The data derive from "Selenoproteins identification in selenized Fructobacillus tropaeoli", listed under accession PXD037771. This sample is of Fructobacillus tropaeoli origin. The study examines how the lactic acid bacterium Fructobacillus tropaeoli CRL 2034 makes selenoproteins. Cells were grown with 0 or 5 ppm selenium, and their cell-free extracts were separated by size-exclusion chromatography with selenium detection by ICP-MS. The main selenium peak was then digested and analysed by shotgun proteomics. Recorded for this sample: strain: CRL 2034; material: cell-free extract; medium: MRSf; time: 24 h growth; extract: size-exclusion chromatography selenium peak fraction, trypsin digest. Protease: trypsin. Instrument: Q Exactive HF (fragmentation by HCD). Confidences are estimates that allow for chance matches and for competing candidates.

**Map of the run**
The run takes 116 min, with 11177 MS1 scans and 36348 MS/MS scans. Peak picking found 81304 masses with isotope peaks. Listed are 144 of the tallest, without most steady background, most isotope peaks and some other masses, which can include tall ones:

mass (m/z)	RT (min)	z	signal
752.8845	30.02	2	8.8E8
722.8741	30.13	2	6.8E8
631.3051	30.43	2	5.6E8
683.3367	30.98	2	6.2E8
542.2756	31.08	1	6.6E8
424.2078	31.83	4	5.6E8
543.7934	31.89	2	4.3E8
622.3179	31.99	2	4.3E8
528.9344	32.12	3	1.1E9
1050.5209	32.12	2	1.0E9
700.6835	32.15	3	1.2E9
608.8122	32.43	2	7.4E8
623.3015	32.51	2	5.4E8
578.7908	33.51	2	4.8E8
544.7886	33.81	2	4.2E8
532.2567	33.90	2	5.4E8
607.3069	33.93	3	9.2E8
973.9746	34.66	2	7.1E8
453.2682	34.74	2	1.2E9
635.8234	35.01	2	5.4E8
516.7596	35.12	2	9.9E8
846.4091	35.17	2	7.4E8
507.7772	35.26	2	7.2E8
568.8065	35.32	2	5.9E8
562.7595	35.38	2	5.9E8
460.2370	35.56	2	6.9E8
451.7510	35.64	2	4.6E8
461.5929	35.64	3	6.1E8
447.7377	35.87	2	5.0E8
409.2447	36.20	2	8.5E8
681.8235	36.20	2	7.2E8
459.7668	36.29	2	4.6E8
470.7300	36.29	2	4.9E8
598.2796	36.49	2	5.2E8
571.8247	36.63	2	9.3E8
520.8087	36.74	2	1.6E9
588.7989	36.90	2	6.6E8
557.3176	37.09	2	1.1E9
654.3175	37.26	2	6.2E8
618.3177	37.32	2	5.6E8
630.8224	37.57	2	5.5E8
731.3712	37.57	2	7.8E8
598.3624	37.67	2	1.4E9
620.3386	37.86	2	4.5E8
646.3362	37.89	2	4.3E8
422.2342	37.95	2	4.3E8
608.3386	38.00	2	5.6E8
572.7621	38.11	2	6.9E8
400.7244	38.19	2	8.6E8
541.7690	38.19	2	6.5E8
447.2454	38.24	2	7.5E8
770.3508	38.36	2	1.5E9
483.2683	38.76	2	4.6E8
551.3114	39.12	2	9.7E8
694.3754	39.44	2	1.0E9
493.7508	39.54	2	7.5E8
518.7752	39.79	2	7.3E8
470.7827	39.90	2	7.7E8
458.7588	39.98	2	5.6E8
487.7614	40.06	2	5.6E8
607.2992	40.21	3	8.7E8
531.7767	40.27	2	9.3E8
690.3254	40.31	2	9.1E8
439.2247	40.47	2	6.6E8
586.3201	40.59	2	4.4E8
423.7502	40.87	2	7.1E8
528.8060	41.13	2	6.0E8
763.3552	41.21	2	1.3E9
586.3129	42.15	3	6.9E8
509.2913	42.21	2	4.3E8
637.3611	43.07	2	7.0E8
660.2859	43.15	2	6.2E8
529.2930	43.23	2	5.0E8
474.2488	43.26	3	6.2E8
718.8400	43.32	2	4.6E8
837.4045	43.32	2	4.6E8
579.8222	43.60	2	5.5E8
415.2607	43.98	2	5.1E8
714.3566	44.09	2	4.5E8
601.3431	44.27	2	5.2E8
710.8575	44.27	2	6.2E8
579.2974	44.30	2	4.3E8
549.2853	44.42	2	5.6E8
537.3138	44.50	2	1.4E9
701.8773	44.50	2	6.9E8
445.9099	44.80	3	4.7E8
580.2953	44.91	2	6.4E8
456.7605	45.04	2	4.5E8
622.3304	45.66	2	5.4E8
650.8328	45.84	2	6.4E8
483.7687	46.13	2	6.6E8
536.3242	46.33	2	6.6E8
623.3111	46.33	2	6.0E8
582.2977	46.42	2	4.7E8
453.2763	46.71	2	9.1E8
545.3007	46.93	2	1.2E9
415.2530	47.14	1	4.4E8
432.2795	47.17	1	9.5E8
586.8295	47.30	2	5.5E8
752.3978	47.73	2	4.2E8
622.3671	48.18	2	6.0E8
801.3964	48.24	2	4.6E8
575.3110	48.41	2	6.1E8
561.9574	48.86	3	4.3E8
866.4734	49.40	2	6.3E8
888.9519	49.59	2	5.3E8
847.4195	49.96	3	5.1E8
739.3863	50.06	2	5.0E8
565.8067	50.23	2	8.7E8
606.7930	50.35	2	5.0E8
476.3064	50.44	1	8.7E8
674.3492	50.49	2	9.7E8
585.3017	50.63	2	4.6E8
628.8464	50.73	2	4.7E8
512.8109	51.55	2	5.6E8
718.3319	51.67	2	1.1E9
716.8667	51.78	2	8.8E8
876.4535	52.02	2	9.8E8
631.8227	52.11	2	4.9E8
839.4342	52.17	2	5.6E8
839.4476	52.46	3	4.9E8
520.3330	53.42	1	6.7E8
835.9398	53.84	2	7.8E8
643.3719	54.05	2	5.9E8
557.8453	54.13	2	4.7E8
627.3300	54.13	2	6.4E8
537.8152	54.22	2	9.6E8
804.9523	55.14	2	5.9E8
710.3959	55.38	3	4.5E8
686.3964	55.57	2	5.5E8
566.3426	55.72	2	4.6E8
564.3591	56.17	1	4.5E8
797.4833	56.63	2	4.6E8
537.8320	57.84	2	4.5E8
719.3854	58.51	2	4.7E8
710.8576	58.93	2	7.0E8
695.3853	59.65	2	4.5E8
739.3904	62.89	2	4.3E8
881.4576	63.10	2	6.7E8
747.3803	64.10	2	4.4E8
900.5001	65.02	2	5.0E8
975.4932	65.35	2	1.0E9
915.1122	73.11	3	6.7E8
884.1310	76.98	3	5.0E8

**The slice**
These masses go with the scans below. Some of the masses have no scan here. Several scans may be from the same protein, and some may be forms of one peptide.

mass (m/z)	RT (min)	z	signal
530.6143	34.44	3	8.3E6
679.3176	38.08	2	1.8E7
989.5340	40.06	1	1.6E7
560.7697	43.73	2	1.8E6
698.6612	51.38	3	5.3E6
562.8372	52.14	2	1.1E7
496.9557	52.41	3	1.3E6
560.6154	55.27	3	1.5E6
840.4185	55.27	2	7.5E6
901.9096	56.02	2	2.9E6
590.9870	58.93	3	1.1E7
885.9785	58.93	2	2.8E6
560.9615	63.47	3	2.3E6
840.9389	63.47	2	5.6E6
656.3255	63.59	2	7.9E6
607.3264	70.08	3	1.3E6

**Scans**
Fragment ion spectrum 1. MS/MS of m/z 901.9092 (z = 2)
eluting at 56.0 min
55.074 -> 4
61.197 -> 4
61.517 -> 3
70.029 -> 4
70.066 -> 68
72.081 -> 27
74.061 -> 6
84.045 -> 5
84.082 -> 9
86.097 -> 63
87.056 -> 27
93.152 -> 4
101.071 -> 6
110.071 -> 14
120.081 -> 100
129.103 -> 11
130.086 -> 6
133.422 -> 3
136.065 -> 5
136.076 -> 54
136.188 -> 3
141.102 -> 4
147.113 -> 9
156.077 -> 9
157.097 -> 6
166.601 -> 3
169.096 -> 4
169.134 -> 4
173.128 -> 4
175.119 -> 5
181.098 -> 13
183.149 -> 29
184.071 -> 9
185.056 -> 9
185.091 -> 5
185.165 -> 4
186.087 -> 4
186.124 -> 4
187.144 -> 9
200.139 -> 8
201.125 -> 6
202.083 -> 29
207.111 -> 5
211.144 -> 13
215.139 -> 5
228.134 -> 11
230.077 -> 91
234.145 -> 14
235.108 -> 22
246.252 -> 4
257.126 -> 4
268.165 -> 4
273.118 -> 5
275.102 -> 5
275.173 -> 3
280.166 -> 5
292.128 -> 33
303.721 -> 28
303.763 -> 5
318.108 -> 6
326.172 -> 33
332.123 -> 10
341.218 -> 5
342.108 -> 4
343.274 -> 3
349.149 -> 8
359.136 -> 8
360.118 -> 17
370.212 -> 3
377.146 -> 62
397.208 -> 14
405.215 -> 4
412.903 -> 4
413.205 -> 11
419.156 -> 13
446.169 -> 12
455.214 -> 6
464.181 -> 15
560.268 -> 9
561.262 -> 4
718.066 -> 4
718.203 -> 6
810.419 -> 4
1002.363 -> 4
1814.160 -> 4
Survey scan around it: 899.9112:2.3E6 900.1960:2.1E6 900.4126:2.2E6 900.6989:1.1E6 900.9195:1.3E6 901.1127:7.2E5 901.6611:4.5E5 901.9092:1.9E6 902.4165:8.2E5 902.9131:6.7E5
Peak assignments: [(147.11, "y1 +K"), (234.15, "y2 +S"), (397.21, "y3 +Y"), (560.27, "y4 +Y"), (230.08, "b2 +ND"), (377.15, "b3 +F"), (464.18, "b4 +S"), (129.10, "y1-H2O"), (130.09, "y1-NH3"), (359.14, "b3-H2O"), (360.12, "b3-NH3"), (446.17, "b4-H2O"), (87.06, "a1"), (202.08, "a2"), (349.15, "a3"), (157.10, "int. SP-CO"), (183.15, "int. PI-CO"), (185.09, "int. SP"), (207.11, "int. FS-CO"), (211.14, "int. PI"), (235.11, "int. FS"), (326.17, "int. PID"), (413.21, "int. SPID"), (455.21, "int. PDLE"), (70.07, "Imm-P"), (84.05, "Imm-E-H2O"), (84.08, "Imm-K-NH3"), (86.10, "Imm-L/I"), (120.08, "Imm-F"), (136.08, "Imm-Y")]
Ranked matches:
1. NDFSPIDPDLEYYSK: 99%
Protein: Queuine tRNA-ribosyltransferase (tgt, A0A3F3H0S3)

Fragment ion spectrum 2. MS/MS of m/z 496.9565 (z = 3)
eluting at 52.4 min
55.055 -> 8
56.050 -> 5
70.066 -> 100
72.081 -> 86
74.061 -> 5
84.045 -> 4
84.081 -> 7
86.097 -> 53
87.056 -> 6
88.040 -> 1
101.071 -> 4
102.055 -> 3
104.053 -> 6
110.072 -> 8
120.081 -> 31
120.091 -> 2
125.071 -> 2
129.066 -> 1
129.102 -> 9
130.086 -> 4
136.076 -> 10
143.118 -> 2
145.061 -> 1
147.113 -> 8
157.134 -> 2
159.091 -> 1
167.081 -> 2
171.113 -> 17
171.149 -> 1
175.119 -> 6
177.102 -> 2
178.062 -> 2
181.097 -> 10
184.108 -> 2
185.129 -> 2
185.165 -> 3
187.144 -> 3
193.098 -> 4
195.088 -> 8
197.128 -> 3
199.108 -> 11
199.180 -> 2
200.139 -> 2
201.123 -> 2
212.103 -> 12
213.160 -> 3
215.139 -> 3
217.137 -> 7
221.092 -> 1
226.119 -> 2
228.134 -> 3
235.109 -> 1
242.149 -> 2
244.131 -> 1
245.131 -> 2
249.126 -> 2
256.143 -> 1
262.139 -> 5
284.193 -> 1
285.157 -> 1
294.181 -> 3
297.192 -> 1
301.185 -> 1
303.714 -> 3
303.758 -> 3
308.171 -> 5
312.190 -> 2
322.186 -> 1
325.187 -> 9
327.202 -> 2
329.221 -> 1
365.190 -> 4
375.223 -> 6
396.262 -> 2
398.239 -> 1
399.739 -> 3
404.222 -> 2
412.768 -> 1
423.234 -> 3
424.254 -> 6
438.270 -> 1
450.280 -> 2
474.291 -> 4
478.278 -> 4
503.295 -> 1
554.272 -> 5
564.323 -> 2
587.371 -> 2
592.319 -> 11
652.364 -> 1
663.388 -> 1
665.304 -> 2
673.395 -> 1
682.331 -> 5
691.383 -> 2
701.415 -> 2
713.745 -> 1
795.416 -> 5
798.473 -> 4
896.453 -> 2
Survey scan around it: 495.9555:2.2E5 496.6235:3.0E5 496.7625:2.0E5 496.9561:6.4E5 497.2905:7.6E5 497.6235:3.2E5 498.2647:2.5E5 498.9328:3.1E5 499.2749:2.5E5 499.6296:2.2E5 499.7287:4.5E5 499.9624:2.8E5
Peak assignments: [(147.11, "y1 +K"), (74.06, "y1 2+"), (262.14, "y2 +D"), (375.22, "y3 +L"), (474.29, "y4 +V"), (587.37, "y5 +I"), (701.42, "y6 +N"), (798.47, "y7 +P"), (399.74, "y7 2+"), (195.09, "b2 +GH"), (308.17, "b3 +I"), (365.19, "b4 +G"), (478.28, "b5 +L"), (592.32, "b6 +N"), (691.38, "b7 +V"), (129.10, "y1-H2O"), (130.09, "y1-NH3"), (244.13, "y2-H2O"), (450.28, "a5"), (564.32, "a6"), (663.39, "a7"), (143.12, "int. IG-CO"), (171.11, "int. IG"), (184.11, "int. PN-CO"), (185.17, "int. IV-CO"), (197.13, "int. VP"), (200.14, "int. LN-CO"), (212.10, "int. PN"), (213.16, "int. IV"), (228.13, "int. LN"), (285.16, "int. GLN"), (325.19, "int. PNI"), (327.20, "int. LNV"), (398.24, "int. IGLN"), (424.25, "int. LNVP"), (652.36, "int. PNIVLD"), (70.07, "Imm-P"), (72.08, "Imm-V"), (84.08, "Imm-K-NH3"), (86.10, "Imm-L/I"), (87.06, "Imm-N"), (88.04, "Imm-D"), (110.07, "Imm-H")]
Ranked matches:
1. GHIGLNVPNIVLDK: 99%
Protein: Large ribosomal subunit protein bL32 (rpmF, A0A3F3H9C2)

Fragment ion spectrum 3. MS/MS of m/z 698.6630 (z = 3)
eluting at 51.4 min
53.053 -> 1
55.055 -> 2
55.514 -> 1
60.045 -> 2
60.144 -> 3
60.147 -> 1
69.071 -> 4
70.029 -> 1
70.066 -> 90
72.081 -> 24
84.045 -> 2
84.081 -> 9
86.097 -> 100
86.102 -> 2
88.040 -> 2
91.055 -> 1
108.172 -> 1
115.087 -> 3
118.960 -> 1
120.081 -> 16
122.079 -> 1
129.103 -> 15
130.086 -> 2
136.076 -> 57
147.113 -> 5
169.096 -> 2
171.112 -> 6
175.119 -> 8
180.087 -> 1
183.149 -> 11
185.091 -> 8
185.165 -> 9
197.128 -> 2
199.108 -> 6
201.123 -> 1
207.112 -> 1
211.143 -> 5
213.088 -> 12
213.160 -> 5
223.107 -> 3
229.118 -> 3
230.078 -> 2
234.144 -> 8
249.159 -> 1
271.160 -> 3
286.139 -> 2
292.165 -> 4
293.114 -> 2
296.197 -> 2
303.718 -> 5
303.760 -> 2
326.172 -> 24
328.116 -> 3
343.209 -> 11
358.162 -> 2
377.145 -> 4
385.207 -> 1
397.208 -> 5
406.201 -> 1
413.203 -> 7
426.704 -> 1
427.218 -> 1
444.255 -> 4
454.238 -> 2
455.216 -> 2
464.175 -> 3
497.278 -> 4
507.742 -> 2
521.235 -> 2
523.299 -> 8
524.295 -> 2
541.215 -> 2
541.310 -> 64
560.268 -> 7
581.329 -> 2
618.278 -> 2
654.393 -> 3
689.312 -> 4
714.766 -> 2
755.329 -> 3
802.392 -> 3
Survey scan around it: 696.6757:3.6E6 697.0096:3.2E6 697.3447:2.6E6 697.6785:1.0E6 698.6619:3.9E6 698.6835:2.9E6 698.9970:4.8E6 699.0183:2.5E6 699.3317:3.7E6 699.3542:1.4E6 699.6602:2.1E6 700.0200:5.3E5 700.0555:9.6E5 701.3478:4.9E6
Against scan 1, this peptide measures about 291.16 Da heavier. Recurring here: scan 1's y1, y2, y3 and y4. Moved by the same mass: that scan's b2 to 521.24 (b4 here), b4 to 755.33 (b6 here).
Peak assignments: [(147.11, "y1 +K"), (234.14, "y2 +S"), (397.21, "y3 +Y"), (199.11, "y3 2+"), (560.27, "y4 +Y"), (689.31, "y5 +E"), (802.39, "y6 +L"), (507.74, "y8 2+ +PD"), (292.17, "b2 +YK"), (521.24, "b4 +ND"), (755.33, "b6 +FS"), (129.10, "y1-H2O"), (130.09, "y1-NH3"), (183.15, "int. PI-CO"), (185.09, "int. SP"), (201.12, "int. ID-CO"), (211.14, "int. PI"), (213.09, "int. DP"), (229.12, "int. ID"), (230.08, "int. ND"), (293.11, "int. EY"), (326.17, "int. PID"), (328.12, "int. DPD"), (358.16, "int. DLE"), (377.15, "int. NDF"), (413.20, "int. SPID"), (455.22, "int. PDLE"), (464.18, "int. NDFS"), (618.28, "int. PDLEY"), (60.05, "Imm-S"), (70.07, "Imm-P"), (84.05, "Imm-E-H2O"), (84.08, "Imm-K-NH3"), (86.10, "Imm-L/I"), (88.04, "Imm-D"), (120.08, "Imm-F"), (136.08, "Imm-Y")]
Ranked matches:
1. YKNDFSPIDPDLEYYSK: 99%
Protein: Queuine tRNA-ribosyltransferase (tgt, A0A3F3H0S3)

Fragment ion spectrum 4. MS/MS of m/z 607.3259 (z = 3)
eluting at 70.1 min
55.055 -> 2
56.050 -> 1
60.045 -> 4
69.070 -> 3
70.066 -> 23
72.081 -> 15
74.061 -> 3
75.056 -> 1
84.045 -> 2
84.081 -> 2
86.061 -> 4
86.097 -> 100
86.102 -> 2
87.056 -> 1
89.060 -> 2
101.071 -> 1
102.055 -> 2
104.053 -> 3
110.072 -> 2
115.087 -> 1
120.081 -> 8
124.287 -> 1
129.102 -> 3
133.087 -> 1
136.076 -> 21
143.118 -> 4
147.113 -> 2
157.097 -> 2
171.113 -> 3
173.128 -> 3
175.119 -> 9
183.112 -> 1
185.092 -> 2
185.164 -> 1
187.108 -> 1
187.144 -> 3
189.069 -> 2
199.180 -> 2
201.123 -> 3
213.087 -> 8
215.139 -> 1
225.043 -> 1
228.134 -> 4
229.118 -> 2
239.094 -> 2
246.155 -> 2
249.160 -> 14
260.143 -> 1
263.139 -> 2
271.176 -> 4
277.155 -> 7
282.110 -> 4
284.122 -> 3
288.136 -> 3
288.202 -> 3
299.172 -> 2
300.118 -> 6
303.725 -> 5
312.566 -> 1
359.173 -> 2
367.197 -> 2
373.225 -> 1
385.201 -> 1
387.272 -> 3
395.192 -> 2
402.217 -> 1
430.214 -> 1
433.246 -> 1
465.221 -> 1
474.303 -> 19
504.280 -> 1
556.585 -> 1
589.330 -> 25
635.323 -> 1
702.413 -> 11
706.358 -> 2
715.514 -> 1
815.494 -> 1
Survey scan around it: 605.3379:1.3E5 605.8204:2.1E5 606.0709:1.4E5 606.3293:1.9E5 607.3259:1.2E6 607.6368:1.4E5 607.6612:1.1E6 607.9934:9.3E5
Peak assignments: [(175.12, "y1 +R"), (288.20, "y2 +I"), (387.27, "y3 +V"), (474.30, "y4 +S"), (589.33, "y5 +D"), (702.41, "y6 +I"), (815.49, "y7 +L"), (277.16, "b2 +YL"), (465.22, "b4 +MG"), (635.32, "b6 +VA"), (706.36, "b7 +A"), (271.18, "y2-NH3"), (249.16, "a2"), (129.10, "int. GV-CO"), (143.12, "int. VA-CO"), (157.10, "int. GV"), (171.11, "int. VA"), (173.13, "int. SL-CO"), (183.11, "int. SL-H2O"), (185.09, "int. PD-CO"), (187.11, "int. SV"), (189.07, "int. MG"), (201.12, "int. SL"), (213.09, "int. PD"), (228.13, "int. GVA"), (229.12, "int. ID"), (282.11, "int. PDS-H2O"), (284.12, "int. APD"), (288.14, "int. MGV"), (299.17, "int. GVAA"), (300.12, "int. PDS"), (359.17, "int. MGVA"), (60.05, "Imm-S"), (70.07, "Imm-P"), (72.08, "Imm-V"), (86.10, "Imm-L/I"), (104.05, "Imm-M"), (136.08, "Imm-Y")]
Ranked matches:
1. YLMGVAAPDSLIDSVIR: 99%
Protein: Queuine tRNA-ribosyltransferase (tgt, A0A3F3H0S3)

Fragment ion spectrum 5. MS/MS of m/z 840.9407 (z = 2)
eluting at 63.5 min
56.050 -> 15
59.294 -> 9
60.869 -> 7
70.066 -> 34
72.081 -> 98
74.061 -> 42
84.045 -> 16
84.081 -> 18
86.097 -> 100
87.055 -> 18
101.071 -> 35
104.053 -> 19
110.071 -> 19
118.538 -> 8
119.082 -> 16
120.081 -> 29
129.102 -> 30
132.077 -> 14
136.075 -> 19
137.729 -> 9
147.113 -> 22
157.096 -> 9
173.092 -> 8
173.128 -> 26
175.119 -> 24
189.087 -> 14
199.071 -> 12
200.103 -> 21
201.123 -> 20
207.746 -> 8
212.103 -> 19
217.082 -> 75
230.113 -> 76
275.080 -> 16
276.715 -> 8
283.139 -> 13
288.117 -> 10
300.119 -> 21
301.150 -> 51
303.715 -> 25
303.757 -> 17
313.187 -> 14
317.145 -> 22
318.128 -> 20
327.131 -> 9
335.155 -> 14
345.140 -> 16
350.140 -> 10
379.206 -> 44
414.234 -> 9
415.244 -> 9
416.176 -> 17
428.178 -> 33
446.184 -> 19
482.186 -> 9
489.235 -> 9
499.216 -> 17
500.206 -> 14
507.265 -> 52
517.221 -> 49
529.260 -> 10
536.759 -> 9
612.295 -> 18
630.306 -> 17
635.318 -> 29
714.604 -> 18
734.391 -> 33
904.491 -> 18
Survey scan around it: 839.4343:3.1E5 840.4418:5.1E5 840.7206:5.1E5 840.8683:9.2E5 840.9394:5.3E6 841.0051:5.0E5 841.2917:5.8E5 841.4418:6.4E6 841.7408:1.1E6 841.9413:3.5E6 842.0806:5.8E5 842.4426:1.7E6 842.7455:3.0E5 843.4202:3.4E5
Peak assignments: [(175.12, "y1 +R"), (379.21, "y3 +GF"), (507.27, "y5 +GA"), (635.32, "y6 +Q"), (734.39, "y7 +V"), (904.49, "y9 +GI"), (217.08, "b2 +TD"), (318.13, "b3 +T"), (446.18, "b4 +Q"), (517.22, "b5 +A"), (630.31, "b6 +L"), (199.07, "b2-H2O"), (300.12, "b3-H2O"), (428.18, "b4-H2O"), (499.22, "b5-H2O"), (612.30, "b6-H2O"), (74.06, "a1"), (189.09, "a2"), (200.10, "int. QA"), (212.10, "int. TQ-H2O"), (230.11, "int. TQ"), (283.14, "int. TQA-H2O"), (301.15, "int. TQA"), (313.19, "int. QAL"), (345.14, "int. DTQ"), (414.23, "int. TQAL"), (416.18, "int. DTQA"), (72.08, "Imm-V"), (84.05, "Imm-Q-NH3"), (86.10, "Imm-L/I"), (101.07, "Imm-Q"), (120.08, "Imm-F")]
Ranked matches:
1. TDTQALFGIVQGAGFR: 99%
Protein: Queuine tRNA-ribosyltransferase (tgt, A0A3F3H0S3)

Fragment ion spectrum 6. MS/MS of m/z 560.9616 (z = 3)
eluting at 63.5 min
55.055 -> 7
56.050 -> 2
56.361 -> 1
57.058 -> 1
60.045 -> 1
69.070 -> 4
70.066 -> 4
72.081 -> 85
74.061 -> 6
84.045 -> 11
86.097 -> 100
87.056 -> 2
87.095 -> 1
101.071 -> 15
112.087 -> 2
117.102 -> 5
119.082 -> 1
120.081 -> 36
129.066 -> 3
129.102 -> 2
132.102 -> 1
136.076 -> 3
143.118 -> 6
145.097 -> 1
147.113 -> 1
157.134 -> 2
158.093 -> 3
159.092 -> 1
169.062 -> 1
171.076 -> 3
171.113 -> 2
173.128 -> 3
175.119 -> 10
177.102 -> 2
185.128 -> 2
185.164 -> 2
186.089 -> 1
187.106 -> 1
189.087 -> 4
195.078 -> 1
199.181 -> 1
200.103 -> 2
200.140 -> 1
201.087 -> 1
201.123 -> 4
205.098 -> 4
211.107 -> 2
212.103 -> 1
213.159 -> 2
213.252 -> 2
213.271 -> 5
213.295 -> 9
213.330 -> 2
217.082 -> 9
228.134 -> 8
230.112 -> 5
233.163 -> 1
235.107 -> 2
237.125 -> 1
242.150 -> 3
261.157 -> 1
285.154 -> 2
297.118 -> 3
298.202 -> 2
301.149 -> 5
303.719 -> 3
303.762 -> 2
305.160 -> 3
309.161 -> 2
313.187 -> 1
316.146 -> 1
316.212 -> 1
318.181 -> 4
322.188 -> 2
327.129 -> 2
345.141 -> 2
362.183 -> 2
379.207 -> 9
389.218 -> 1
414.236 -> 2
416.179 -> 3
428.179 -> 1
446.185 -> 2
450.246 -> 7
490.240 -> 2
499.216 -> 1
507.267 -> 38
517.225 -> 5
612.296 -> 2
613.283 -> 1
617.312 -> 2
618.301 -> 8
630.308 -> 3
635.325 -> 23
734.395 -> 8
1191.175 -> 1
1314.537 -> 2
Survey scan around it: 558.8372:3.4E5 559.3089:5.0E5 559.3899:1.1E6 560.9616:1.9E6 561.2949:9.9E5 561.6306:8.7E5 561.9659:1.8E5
Same neutral mass as scan 5, in a different charge state and at about the same time. Shared peaks include that scan's b4, b5, b6, y1, y3, y5, y6 and y7.
Peak assignments: [(175.12, "y1 +R"), (322.19, "y2 +F"), (379.21, "y3 +G"), (450.25, "y4 +A"), (507.27, "y5 +G"), (635.33, "y6 +Q"), (734.40, "y7 +V"), (217.08, "b2 +TD"), (446.19, "b4 +TQ"), (517.23, "b5 +A"), (630.31, "b6 +L"), (158.09, "y1-NH3"), (305.16, "y2-NH3"), (362.18, "y3-NH3"), (490.24, "y5-NH3"), (618.30, "y6-NH3"), (428.18, "b4-H2O"), (499.22, "b5-H2O"), (612.30, "b6-H2O"), (613.28, "b6-NH3"), (74.06, "a1"), (189.09, "a2"), (129.07, "int. GA"), (143.12, "int. GI-CO"), (157.13, "int. AL-CO"), (171.11, "int. GI"), (177.10, "int. FG-CO"), (185.13, "int. AL"), (185.16, "int. IV-CO"), (186.09, "int. QG"), (200.10, "int. QA"), (200.14, "int. VQ-CO"), (205.10, "int. FG"), (212.10, "int. TQ-H2O"), (213.16, "int. IV"), (228.13, "int. VQ"), (230.11, "int. TQ"), (285.15, "int. VQG"), (301.15, "int. TQA"), (313.19, "int. QAL"), (318.18, "int. LFG"), (327.13, "int. DTQ-H2O"), (345.14, "int. DTQ"), (389.22, "int. ALFG"), (414.24, "int. TQAL"), (416.18, "int. DTQA"), (72.08, "Imm-V"), (84.05, "Imm-Q-NH3"), (86.10, "Imm-L/I"), (101.07, "Imm-Q"), (112.09, "Imm-R-NH3"), (120.08, "Imm-F")]
Ranked matches:
1. TDTQALFGIVQGAGFR: 90%
2. TDQTALFGIVQGAGFR: 5%
The peaks leave doubt about the order of one residue pair.
Protein: Queuine tRNA-ribosyltransferase (tgt, A0A3F3H0S3)

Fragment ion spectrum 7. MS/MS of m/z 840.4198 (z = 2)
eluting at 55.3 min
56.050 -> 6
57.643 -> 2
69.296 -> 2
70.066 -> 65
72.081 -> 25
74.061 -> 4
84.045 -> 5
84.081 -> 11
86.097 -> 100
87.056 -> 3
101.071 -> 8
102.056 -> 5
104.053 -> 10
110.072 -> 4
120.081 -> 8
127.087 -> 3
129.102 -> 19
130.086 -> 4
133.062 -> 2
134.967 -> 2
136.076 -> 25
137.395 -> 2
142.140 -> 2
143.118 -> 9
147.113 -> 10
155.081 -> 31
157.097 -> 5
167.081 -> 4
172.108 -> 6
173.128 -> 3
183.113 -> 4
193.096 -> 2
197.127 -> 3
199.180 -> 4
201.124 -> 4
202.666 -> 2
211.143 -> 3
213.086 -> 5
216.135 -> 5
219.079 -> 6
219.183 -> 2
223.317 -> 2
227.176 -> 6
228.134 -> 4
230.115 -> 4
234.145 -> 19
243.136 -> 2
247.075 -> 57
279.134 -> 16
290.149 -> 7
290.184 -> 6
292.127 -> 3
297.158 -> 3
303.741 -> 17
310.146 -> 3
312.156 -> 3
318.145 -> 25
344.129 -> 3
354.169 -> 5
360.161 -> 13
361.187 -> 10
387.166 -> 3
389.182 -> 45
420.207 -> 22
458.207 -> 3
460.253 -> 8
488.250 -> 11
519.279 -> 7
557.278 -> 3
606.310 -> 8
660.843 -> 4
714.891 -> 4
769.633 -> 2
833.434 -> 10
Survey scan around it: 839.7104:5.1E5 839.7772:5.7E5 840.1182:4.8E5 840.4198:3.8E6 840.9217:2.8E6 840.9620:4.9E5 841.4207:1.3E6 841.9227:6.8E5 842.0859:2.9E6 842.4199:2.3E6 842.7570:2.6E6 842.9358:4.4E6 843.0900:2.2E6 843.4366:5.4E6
Peak assignments: [(147.11, "y1 +K"), (234.15, "y2 +S"), (420.21, "y4 +GE"), (519.28, "y5 +V"), (606.31, "y6 +S"), (833.43, "y9 +GGL"), (660.84, "y14 2+"), (247.08, "b2 +MD"), (360.16, "b3 +L"), (129.10, "y1-H2O"), (130.09, "y1-NH3"), (216.14, "y2-H2O"), (219.08, "a2"), (127.09, "int. PG-CO"), (155.08, "int. PG"), (157.10, "int. VG"), (173.13, "int. LS-CO"), (183.11, "int. LS-H2O"), (201.12, "int. LS"), (211.14, "int. LP"), (228.13, "int. AVG"), (292.13, "int. GYA"), (318.15, "int. PGY"), (389.18, "int. PGYA"), (488.25, "int. PGYAV"), (70.07, "Imm-P"), (72.08, "Imm-V"), (84.05, "Imm-E-H2O"), (84.08, "Imm-K-NH3"), (86.10, "Imm-L/I"), (102.06, "Imm-E"), (104.05, "Imm-M"), (136.08, "Imm-Y")]
Ranked matches:
1. MDLPGYAVGGLSVGESK: 99%
Protein: Queuine tRNA-ribosyltransferase (tgt, A0A3F3H0S3)

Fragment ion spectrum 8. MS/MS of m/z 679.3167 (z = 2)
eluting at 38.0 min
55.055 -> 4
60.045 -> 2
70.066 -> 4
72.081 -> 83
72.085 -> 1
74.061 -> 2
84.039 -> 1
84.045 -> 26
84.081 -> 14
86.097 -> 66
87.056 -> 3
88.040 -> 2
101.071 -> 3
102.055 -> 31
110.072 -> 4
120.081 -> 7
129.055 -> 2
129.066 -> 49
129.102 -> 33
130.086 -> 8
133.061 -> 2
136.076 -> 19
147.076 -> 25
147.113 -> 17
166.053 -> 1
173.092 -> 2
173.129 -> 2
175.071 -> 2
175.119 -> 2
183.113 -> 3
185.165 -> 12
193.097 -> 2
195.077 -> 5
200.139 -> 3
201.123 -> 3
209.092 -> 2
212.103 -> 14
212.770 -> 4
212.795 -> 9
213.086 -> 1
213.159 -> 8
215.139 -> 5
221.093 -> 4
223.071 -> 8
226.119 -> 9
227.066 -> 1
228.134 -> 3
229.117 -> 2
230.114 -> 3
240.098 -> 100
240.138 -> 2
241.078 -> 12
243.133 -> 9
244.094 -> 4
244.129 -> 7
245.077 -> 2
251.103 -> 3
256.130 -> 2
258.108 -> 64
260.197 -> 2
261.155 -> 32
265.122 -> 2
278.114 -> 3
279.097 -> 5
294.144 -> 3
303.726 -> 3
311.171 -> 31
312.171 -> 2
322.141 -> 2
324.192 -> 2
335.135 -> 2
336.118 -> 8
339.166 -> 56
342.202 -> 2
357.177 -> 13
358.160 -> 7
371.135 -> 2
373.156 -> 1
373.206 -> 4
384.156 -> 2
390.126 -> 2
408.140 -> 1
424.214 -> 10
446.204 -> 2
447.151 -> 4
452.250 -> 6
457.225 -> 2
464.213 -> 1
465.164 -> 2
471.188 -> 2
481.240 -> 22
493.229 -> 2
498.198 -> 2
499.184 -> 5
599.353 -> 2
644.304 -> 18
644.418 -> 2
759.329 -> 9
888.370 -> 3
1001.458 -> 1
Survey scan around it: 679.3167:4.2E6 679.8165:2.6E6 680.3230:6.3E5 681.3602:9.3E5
Peak assignments: [(147.11, "y1 +K"), (261.16, "y2 +N"), (424.21, "y3 +Y"), (481.24, "y4 +G"), (644.30, "y5 +Y"), (759.33, "y6 +D"), (888.37, "y7 +E"), (1001.46, "y8 +L"), (258.11, "b2 +EQ"), (357.18, "b3 +V"), (129.10, "y1-H2O"), (130.09, "y1-NH3"), (244.13, "y2-NH3"), (464.21, "y4-NH3"), (240.10, "b2-H2O"), (241.08, "b2-NH3"), (339.17, "b3-H2O"), (452.25, "b4-H2O"), (102.06, "a1"), (230.11, "a2"), (185.17, "int. VL-CO"), (193.10, "int. YG-CO"), (200.14, "int. QV-CO"), (213.16, "int. VL"), (215.14, "int. LE-CO"), (221.09, "int. YG"), (227.07, "int. ED-H2O"), (228.13, "int. QV"), (243.13, "int. LE"), (245.08, "int. ED"), (251.10, "int. DY-CO"), (278.11, "int. YN"), (279.10, "int. DY"), (324.19, "int. VLE-H2O"), (335.14, "int. GYN"), (336.12, "int. DYG"), (342.20, "int. VLE"), (358.16, "int. LED"), (384.16, "int. YGY"), (390.13, "int. EDY-H2O"), (408.14, "int. EDY"), (457.23, "int. VLED"), (465.16, "int. EDYG"), (498.20, "int. YGYN"), (499.18, "int. DYGY"), (72.08, "Imm-V"), (84.05, "Imm-E-H2O"), (84.08, "Imm-K-NH3"), (86.10, "Imm-L/I"), (87.06, "Imm-N"), (88.04, "Imm-D"), (101.07, "Imm-Q"), (136.08, "Imm-Y")]
Ranked matches:
1. EQVLEDYGYNK: 99%
Protein: Queuine tRNA-ribosyltransferase (tgt, A0A3F3H0S3)

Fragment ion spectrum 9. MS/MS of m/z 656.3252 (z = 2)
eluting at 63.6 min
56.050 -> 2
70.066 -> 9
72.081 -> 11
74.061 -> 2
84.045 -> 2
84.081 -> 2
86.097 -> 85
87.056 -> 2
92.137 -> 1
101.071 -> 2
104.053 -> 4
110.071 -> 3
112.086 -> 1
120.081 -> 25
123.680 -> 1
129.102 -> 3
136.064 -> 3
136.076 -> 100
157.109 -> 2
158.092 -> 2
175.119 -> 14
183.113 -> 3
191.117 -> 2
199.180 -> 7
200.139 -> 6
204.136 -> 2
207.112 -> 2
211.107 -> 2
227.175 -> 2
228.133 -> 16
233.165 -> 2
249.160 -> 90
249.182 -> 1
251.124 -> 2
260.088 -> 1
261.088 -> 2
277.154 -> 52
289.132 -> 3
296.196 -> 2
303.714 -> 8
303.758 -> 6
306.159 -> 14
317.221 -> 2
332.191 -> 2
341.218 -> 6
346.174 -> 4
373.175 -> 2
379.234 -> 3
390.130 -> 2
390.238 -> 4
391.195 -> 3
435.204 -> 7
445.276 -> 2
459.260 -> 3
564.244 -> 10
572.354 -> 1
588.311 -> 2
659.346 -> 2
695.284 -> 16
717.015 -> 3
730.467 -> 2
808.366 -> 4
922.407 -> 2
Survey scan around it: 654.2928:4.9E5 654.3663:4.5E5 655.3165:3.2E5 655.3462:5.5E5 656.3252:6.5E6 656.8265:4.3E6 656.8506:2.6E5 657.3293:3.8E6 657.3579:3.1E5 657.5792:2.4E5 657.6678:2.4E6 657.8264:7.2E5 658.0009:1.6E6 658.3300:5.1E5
Peak assignments: [(175.12, "y1 +R"), (306.16, "y2 +M"), (435.20, "y3 +E"), (564.24, "y4 +E"), (695.28, "y5 +M"), (808.37, "y6 +L"), (922.41, "y7 +N"), (277.15, "b2 +YL"), (390.24, "b3 +L"), (157.11, "y1-H2O"), (158.09, "y1-NH3"), (289.13, "y2-NH3"), (249.16, "a2"), (199.18, "int. LL-CO"), (200.14, "int. LN-CO"), (227.18, "int. LL"), (228.13, "int. LN"), (261.09, "int. ME"), (341.22, "int. LLN"), (390.13, "int. MEE"), (84.05, "Imm-E-H2O"), (86.10, "Imm-L/I"), (87.06, "Imm-N"), (104.05, "Imm-M"), (112.09, "Imm-R-NH3"), (136.08, "Imm-Y")]
Ranked matches:
1. YLLNLMEEMR: 99%
Protein: Queuine tRNA-ribosyltransferase (tgt, A0A3F3H0S3)

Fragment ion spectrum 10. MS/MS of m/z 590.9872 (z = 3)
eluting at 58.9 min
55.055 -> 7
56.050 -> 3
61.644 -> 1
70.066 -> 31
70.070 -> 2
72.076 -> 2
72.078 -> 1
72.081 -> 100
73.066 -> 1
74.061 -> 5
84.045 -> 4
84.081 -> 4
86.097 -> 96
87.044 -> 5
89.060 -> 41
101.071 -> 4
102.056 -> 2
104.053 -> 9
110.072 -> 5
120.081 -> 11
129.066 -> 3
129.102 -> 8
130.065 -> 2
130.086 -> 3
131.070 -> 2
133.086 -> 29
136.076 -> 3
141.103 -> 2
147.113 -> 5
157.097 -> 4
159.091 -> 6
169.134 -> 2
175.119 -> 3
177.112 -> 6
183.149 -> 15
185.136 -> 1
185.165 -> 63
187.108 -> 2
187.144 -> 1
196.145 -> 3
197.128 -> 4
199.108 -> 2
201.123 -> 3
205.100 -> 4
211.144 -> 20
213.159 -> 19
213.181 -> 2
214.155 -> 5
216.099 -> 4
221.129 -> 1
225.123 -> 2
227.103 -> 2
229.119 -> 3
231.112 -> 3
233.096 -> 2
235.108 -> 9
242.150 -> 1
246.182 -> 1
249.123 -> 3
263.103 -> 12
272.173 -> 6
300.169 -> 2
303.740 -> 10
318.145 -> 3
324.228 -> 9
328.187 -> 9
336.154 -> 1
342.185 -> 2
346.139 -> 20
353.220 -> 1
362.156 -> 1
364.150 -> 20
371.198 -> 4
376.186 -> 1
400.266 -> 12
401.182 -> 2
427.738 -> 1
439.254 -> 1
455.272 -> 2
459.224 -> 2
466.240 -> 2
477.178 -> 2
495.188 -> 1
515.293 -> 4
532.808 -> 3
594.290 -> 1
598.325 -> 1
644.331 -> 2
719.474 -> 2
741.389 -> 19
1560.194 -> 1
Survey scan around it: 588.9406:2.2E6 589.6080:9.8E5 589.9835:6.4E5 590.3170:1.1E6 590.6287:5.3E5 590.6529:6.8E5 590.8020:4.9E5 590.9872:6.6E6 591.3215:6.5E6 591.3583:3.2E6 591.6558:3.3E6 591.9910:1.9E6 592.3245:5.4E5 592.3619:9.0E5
Peak assignments: [(175.12, "y1 +R"), (272.17, "y2 +P"), (400.27, "y3 +K"), (515.29, "y4 +D"), (644.33, "y5 +E"), (741.39, "y6 +P"), (371.20, "y6 2+"), (427.74, "y7 2+ +L"), (532.81, "y9 2+ +PI"), (598.33, "y10 2+ +M"), (213.16, "b2 +VL"), (328.19, "b3 +D"), (185.17, "a2"), (183.15, "int. PI-CO"), (199.11, "int. PE-CO"), (201.12, "int. LD-CO"), (205.10, "int. TM-CO"), (211.14, "int. PI"), (221.13, "int. FT-CO"), (227.10, "int. PE"), (229.12, "int. LD"), (231.11, "int. FT-H2O"), (233.10, "int. TM"), (235.11, "int. DF-CO"), (249.12, "int. FT"), (263.10, "int. DF"), (324.23, "int. PIL"), (342.19, "int. MPI"), (346.14, "int. DFT-H2O"), (364.15, "int. DFT"), (376.19, "int. LDF"), (455.27, "int. MPIL"), (495.19, "int. DFTM"), (70.07, "Imm-P"), (72.08, "Imm-V"), (74.06, "Imm-T"), (84.05, "Imm-E-H2O"), (84.08, "Imm-K-NH3"), (86.10, "Imm-L/I"), (102.06, "Imm-E"), (104.05, "Imm-M"), (120.08, "Imm-F")]
Ranked matches:
1. VLDFTMPILPEDKPR: 99%
Protein: Queuine tRNA-ribosyltransferase (tgt, A0A3F3H0S3)

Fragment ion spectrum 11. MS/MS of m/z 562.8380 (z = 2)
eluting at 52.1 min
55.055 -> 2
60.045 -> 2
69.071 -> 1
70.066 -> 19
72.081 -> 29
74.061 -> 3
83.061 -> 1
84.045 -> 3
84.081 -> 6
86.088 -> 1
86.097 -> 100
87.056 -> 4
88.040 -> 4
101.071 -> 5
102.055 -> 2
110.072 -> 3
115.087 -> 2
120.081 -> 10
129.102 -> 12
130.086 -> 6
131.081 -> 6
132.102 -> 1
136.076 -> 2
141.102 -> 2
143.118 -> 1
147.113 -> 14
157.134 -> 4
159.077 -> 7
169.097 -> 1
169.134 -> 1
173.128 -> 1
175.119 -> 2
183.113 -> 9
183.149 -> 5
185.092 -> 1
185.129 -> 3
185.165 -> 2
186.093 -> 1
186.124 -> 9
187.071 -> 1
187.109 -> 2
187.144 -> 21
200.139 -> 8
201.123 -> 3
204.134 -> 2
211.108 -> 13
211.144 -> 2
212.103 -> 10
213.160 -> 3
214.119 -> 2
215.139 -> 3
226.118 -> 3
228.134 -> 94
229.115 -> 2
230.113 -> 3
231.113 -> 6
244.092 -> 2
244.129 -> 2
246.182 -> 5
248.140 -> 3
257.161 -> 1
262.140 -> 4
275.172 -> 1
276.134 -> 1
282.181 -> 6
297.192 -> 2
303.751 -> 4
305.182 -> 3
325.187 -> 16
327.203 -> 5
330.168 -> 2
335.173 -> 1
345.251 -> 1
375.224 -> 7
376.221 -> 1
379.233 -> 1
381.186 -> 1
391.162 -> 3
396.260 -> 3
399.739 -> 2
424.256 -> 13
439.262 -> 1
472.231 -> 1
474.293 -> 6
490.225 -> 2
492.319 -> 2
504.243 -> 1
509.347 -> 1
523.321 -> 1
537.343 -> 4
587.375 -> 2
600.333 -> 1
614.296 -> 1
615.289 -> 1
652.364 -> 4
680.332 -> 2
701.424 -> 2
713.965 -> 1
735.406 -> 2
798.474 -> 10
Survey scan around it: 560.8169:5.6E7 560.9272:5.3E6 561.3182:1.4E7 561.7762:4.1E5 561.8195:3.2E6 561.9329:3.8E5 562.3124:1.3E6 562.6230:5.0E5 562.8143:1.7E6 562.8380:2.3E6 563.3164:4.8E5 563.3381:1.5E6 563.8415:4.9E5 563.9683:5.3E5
Relative to scan 2, this peptide measures about 364.19 Da lighter. Shared peaks include scan 2's y1, y2, y3, y4, y5, y6, y7 and y7 2+. Shifted by that mass: scan 2's b6 to 228.13 (b2 here), b7 to 327.20 (b3 here).
Peak assignments: [(147.11, "y1 +K"), (262.14, "y2 +D"), (375.22, "y3 +L"), (474.29, "y4 +V"), (587.38, "y5 +I"), (701.42, "y6 +N"), (798.47, "y7 +P"), (399.74, "y7 2+"), (228.13, "b2 +LN"), (327.20, "b3 +V"), (424.26, "b4 +P"), (129.10, "y1-H2O"), (130.09, "y1-NH3"), (244.13, "y2-H2O"), (211.11, "b2-NH3"), (200.14, "a2"), (396.26, "a4"), (185.17, "int. IV-CO"), (186.12, "int. NV-CO"), (212.10, "int. PN"), (213.16, "int. IV"), (214.12, "int. NV"), (325.19, "int. PNI"), (537.34, "int. PNIVL"), (652.36, "int. PNIVLD"), (70.07, "Imm-P"), (72.08, "Imm-V"), (84.08, "Imm-K-NH3"), (86.10, "Imm-L/I"), (87.06, "Imm-N"), (88.04, "Imm-D")]
Ranked matches:
1. LNVPNIVLDK: 99%
Protein: Large ribosomal subunit protein bL32 (rpmF, A0A3F3H9C2)

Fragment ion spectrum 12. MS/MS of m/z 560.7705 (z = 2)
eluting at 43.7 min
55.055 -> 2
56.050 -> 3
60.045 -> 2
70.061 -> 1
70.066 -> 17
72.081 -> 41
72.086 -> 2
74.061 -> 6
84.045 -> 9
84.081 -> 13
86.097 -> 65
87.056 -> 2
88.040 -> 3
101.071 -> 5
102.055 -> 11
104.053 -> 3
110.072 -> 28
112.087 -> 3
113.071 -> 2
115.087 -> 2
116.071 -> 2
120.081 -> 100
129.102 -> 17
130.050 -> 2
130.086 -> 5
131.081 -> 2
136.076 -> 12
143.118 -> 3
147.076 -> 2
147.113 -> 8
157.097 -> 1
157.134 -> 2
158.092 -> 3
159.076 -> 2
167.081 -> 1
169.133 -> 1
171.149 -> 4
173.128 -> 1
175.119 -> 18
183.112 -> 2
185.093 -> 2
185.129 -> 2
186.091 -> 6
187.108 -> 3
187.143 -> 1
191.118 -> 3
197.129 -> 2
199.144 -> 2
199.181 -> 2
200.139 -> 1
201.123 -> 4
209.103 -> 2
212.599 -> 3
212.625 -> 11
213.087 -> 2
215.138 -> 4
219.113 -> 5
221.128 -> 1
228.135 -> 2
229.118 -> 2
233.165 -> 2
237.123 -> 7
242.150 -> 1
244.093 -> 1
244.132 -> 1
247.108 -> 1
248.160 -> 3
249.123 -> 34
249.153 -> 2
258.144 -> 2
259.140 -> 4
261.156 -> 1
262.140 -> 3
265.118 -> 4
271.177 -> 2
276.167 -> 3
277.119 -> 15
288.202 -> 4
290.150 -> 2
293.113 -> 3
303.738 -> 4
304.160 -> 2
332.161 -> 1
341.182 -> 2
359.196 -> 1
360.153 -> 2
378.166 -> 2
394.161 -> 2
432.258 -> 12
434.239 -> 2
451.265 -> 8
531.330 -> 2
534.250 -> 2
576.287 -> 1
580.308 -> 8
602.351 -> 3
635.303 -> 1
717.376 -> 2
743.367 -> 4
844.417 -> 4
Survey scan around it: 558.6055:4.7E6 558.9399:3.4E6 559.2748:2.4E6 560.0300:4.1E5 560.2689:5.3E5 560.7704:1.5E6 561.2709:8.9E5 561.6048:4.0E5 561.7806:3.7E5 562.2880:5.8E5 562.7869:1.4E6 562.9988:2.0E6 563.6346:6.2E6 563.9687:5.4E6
Peak assignments: [(175.12, "y1 +R"), (288.20, "y2 +I"), (451.27, "y3 +Y"), (580.31, "y4 +E"), (743.37, "y5 +Y"), (844.42, "y6 +T"), (277.12, "b2 +FE"), (378.17, "b3 +T"), (158.09, "y1-NH3"), (271.18, "y2-NH3"), (434.24, "y3-NH3"), (360.15, "b3-H2O"), (249.12, "a2"), (237.12, "int. TY-CO"), (247.11, "int. TY-H2O"), (265.12, "int. TY"), (293.11, "int. YE"), (394.16, "int. ETY"), (74.06, "Imm-T"), (84.05, "Imm-E-H2O"), (86.10, "Imm-L/I"), (102.06, "Imm-E"), (112.09, "Imm-R-NH3"), (120.08, "Imm-F"), (136.08, "Imm-Y")]
Ranked matches:
1. FETYEYIR: 90%
Protein: Queuine tRNA-ribosyltransferase (tgt, A0A3F3H0S3)

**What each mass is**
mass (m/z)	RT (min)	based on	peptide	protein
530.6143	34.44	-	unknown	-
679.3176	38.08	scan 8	EQVLEDYGYNK	tgt
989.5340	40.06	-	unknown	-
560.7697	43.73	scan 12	FETYEYIR	tgt
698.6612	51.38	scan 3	YKNDFSPIDPDLEYYSK	tgt
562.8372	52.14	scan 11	LNVPNIVLDK	rpmF
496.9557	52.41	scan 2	GHIGLNVPNIVLDK	rpmF
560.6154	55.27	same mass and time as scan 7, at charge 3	MDLPGYAVGGLSVGESK	tgt
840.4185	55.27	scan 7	MDLPGYAVGGLSVGESK	tgt
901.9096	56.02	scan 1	NDFSPIDPDLEYYSK	tgt
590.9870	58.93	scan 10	VLDFTMPILPEDKPR	tgt
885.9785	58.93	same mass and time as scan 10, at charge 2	VLDFTMPILPEDKPR	tgt
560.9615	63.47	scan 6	TDTQALFGIVQGAGFR	tgt
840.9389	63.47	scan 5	TDTQALFGIVQGAGFR	tgt
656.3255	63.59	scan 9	YLLNLMEEMR	tgt
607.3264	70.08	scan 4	YLMGVAAPDSLIDSVIR	tgt

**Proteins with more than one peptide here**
- Scans 1, 3, 4, 5, 6, 7, 8, 9, 10 and 12: 9 peptides of Queuine tRNA-ribosyltransferase (tgt, A0A3F3H0S3). These scans cover residues 158-165, 185-200, 213-229, 235-266, 299-315, 367-376 and 389-399 of its 405 residues.
- Scans 2 and 11: 2 peptides of Large ribosomal subunit protein bL32 (rpmF, A0A3F3H9C2). These scans cover residues 18-31 of its 57 residues.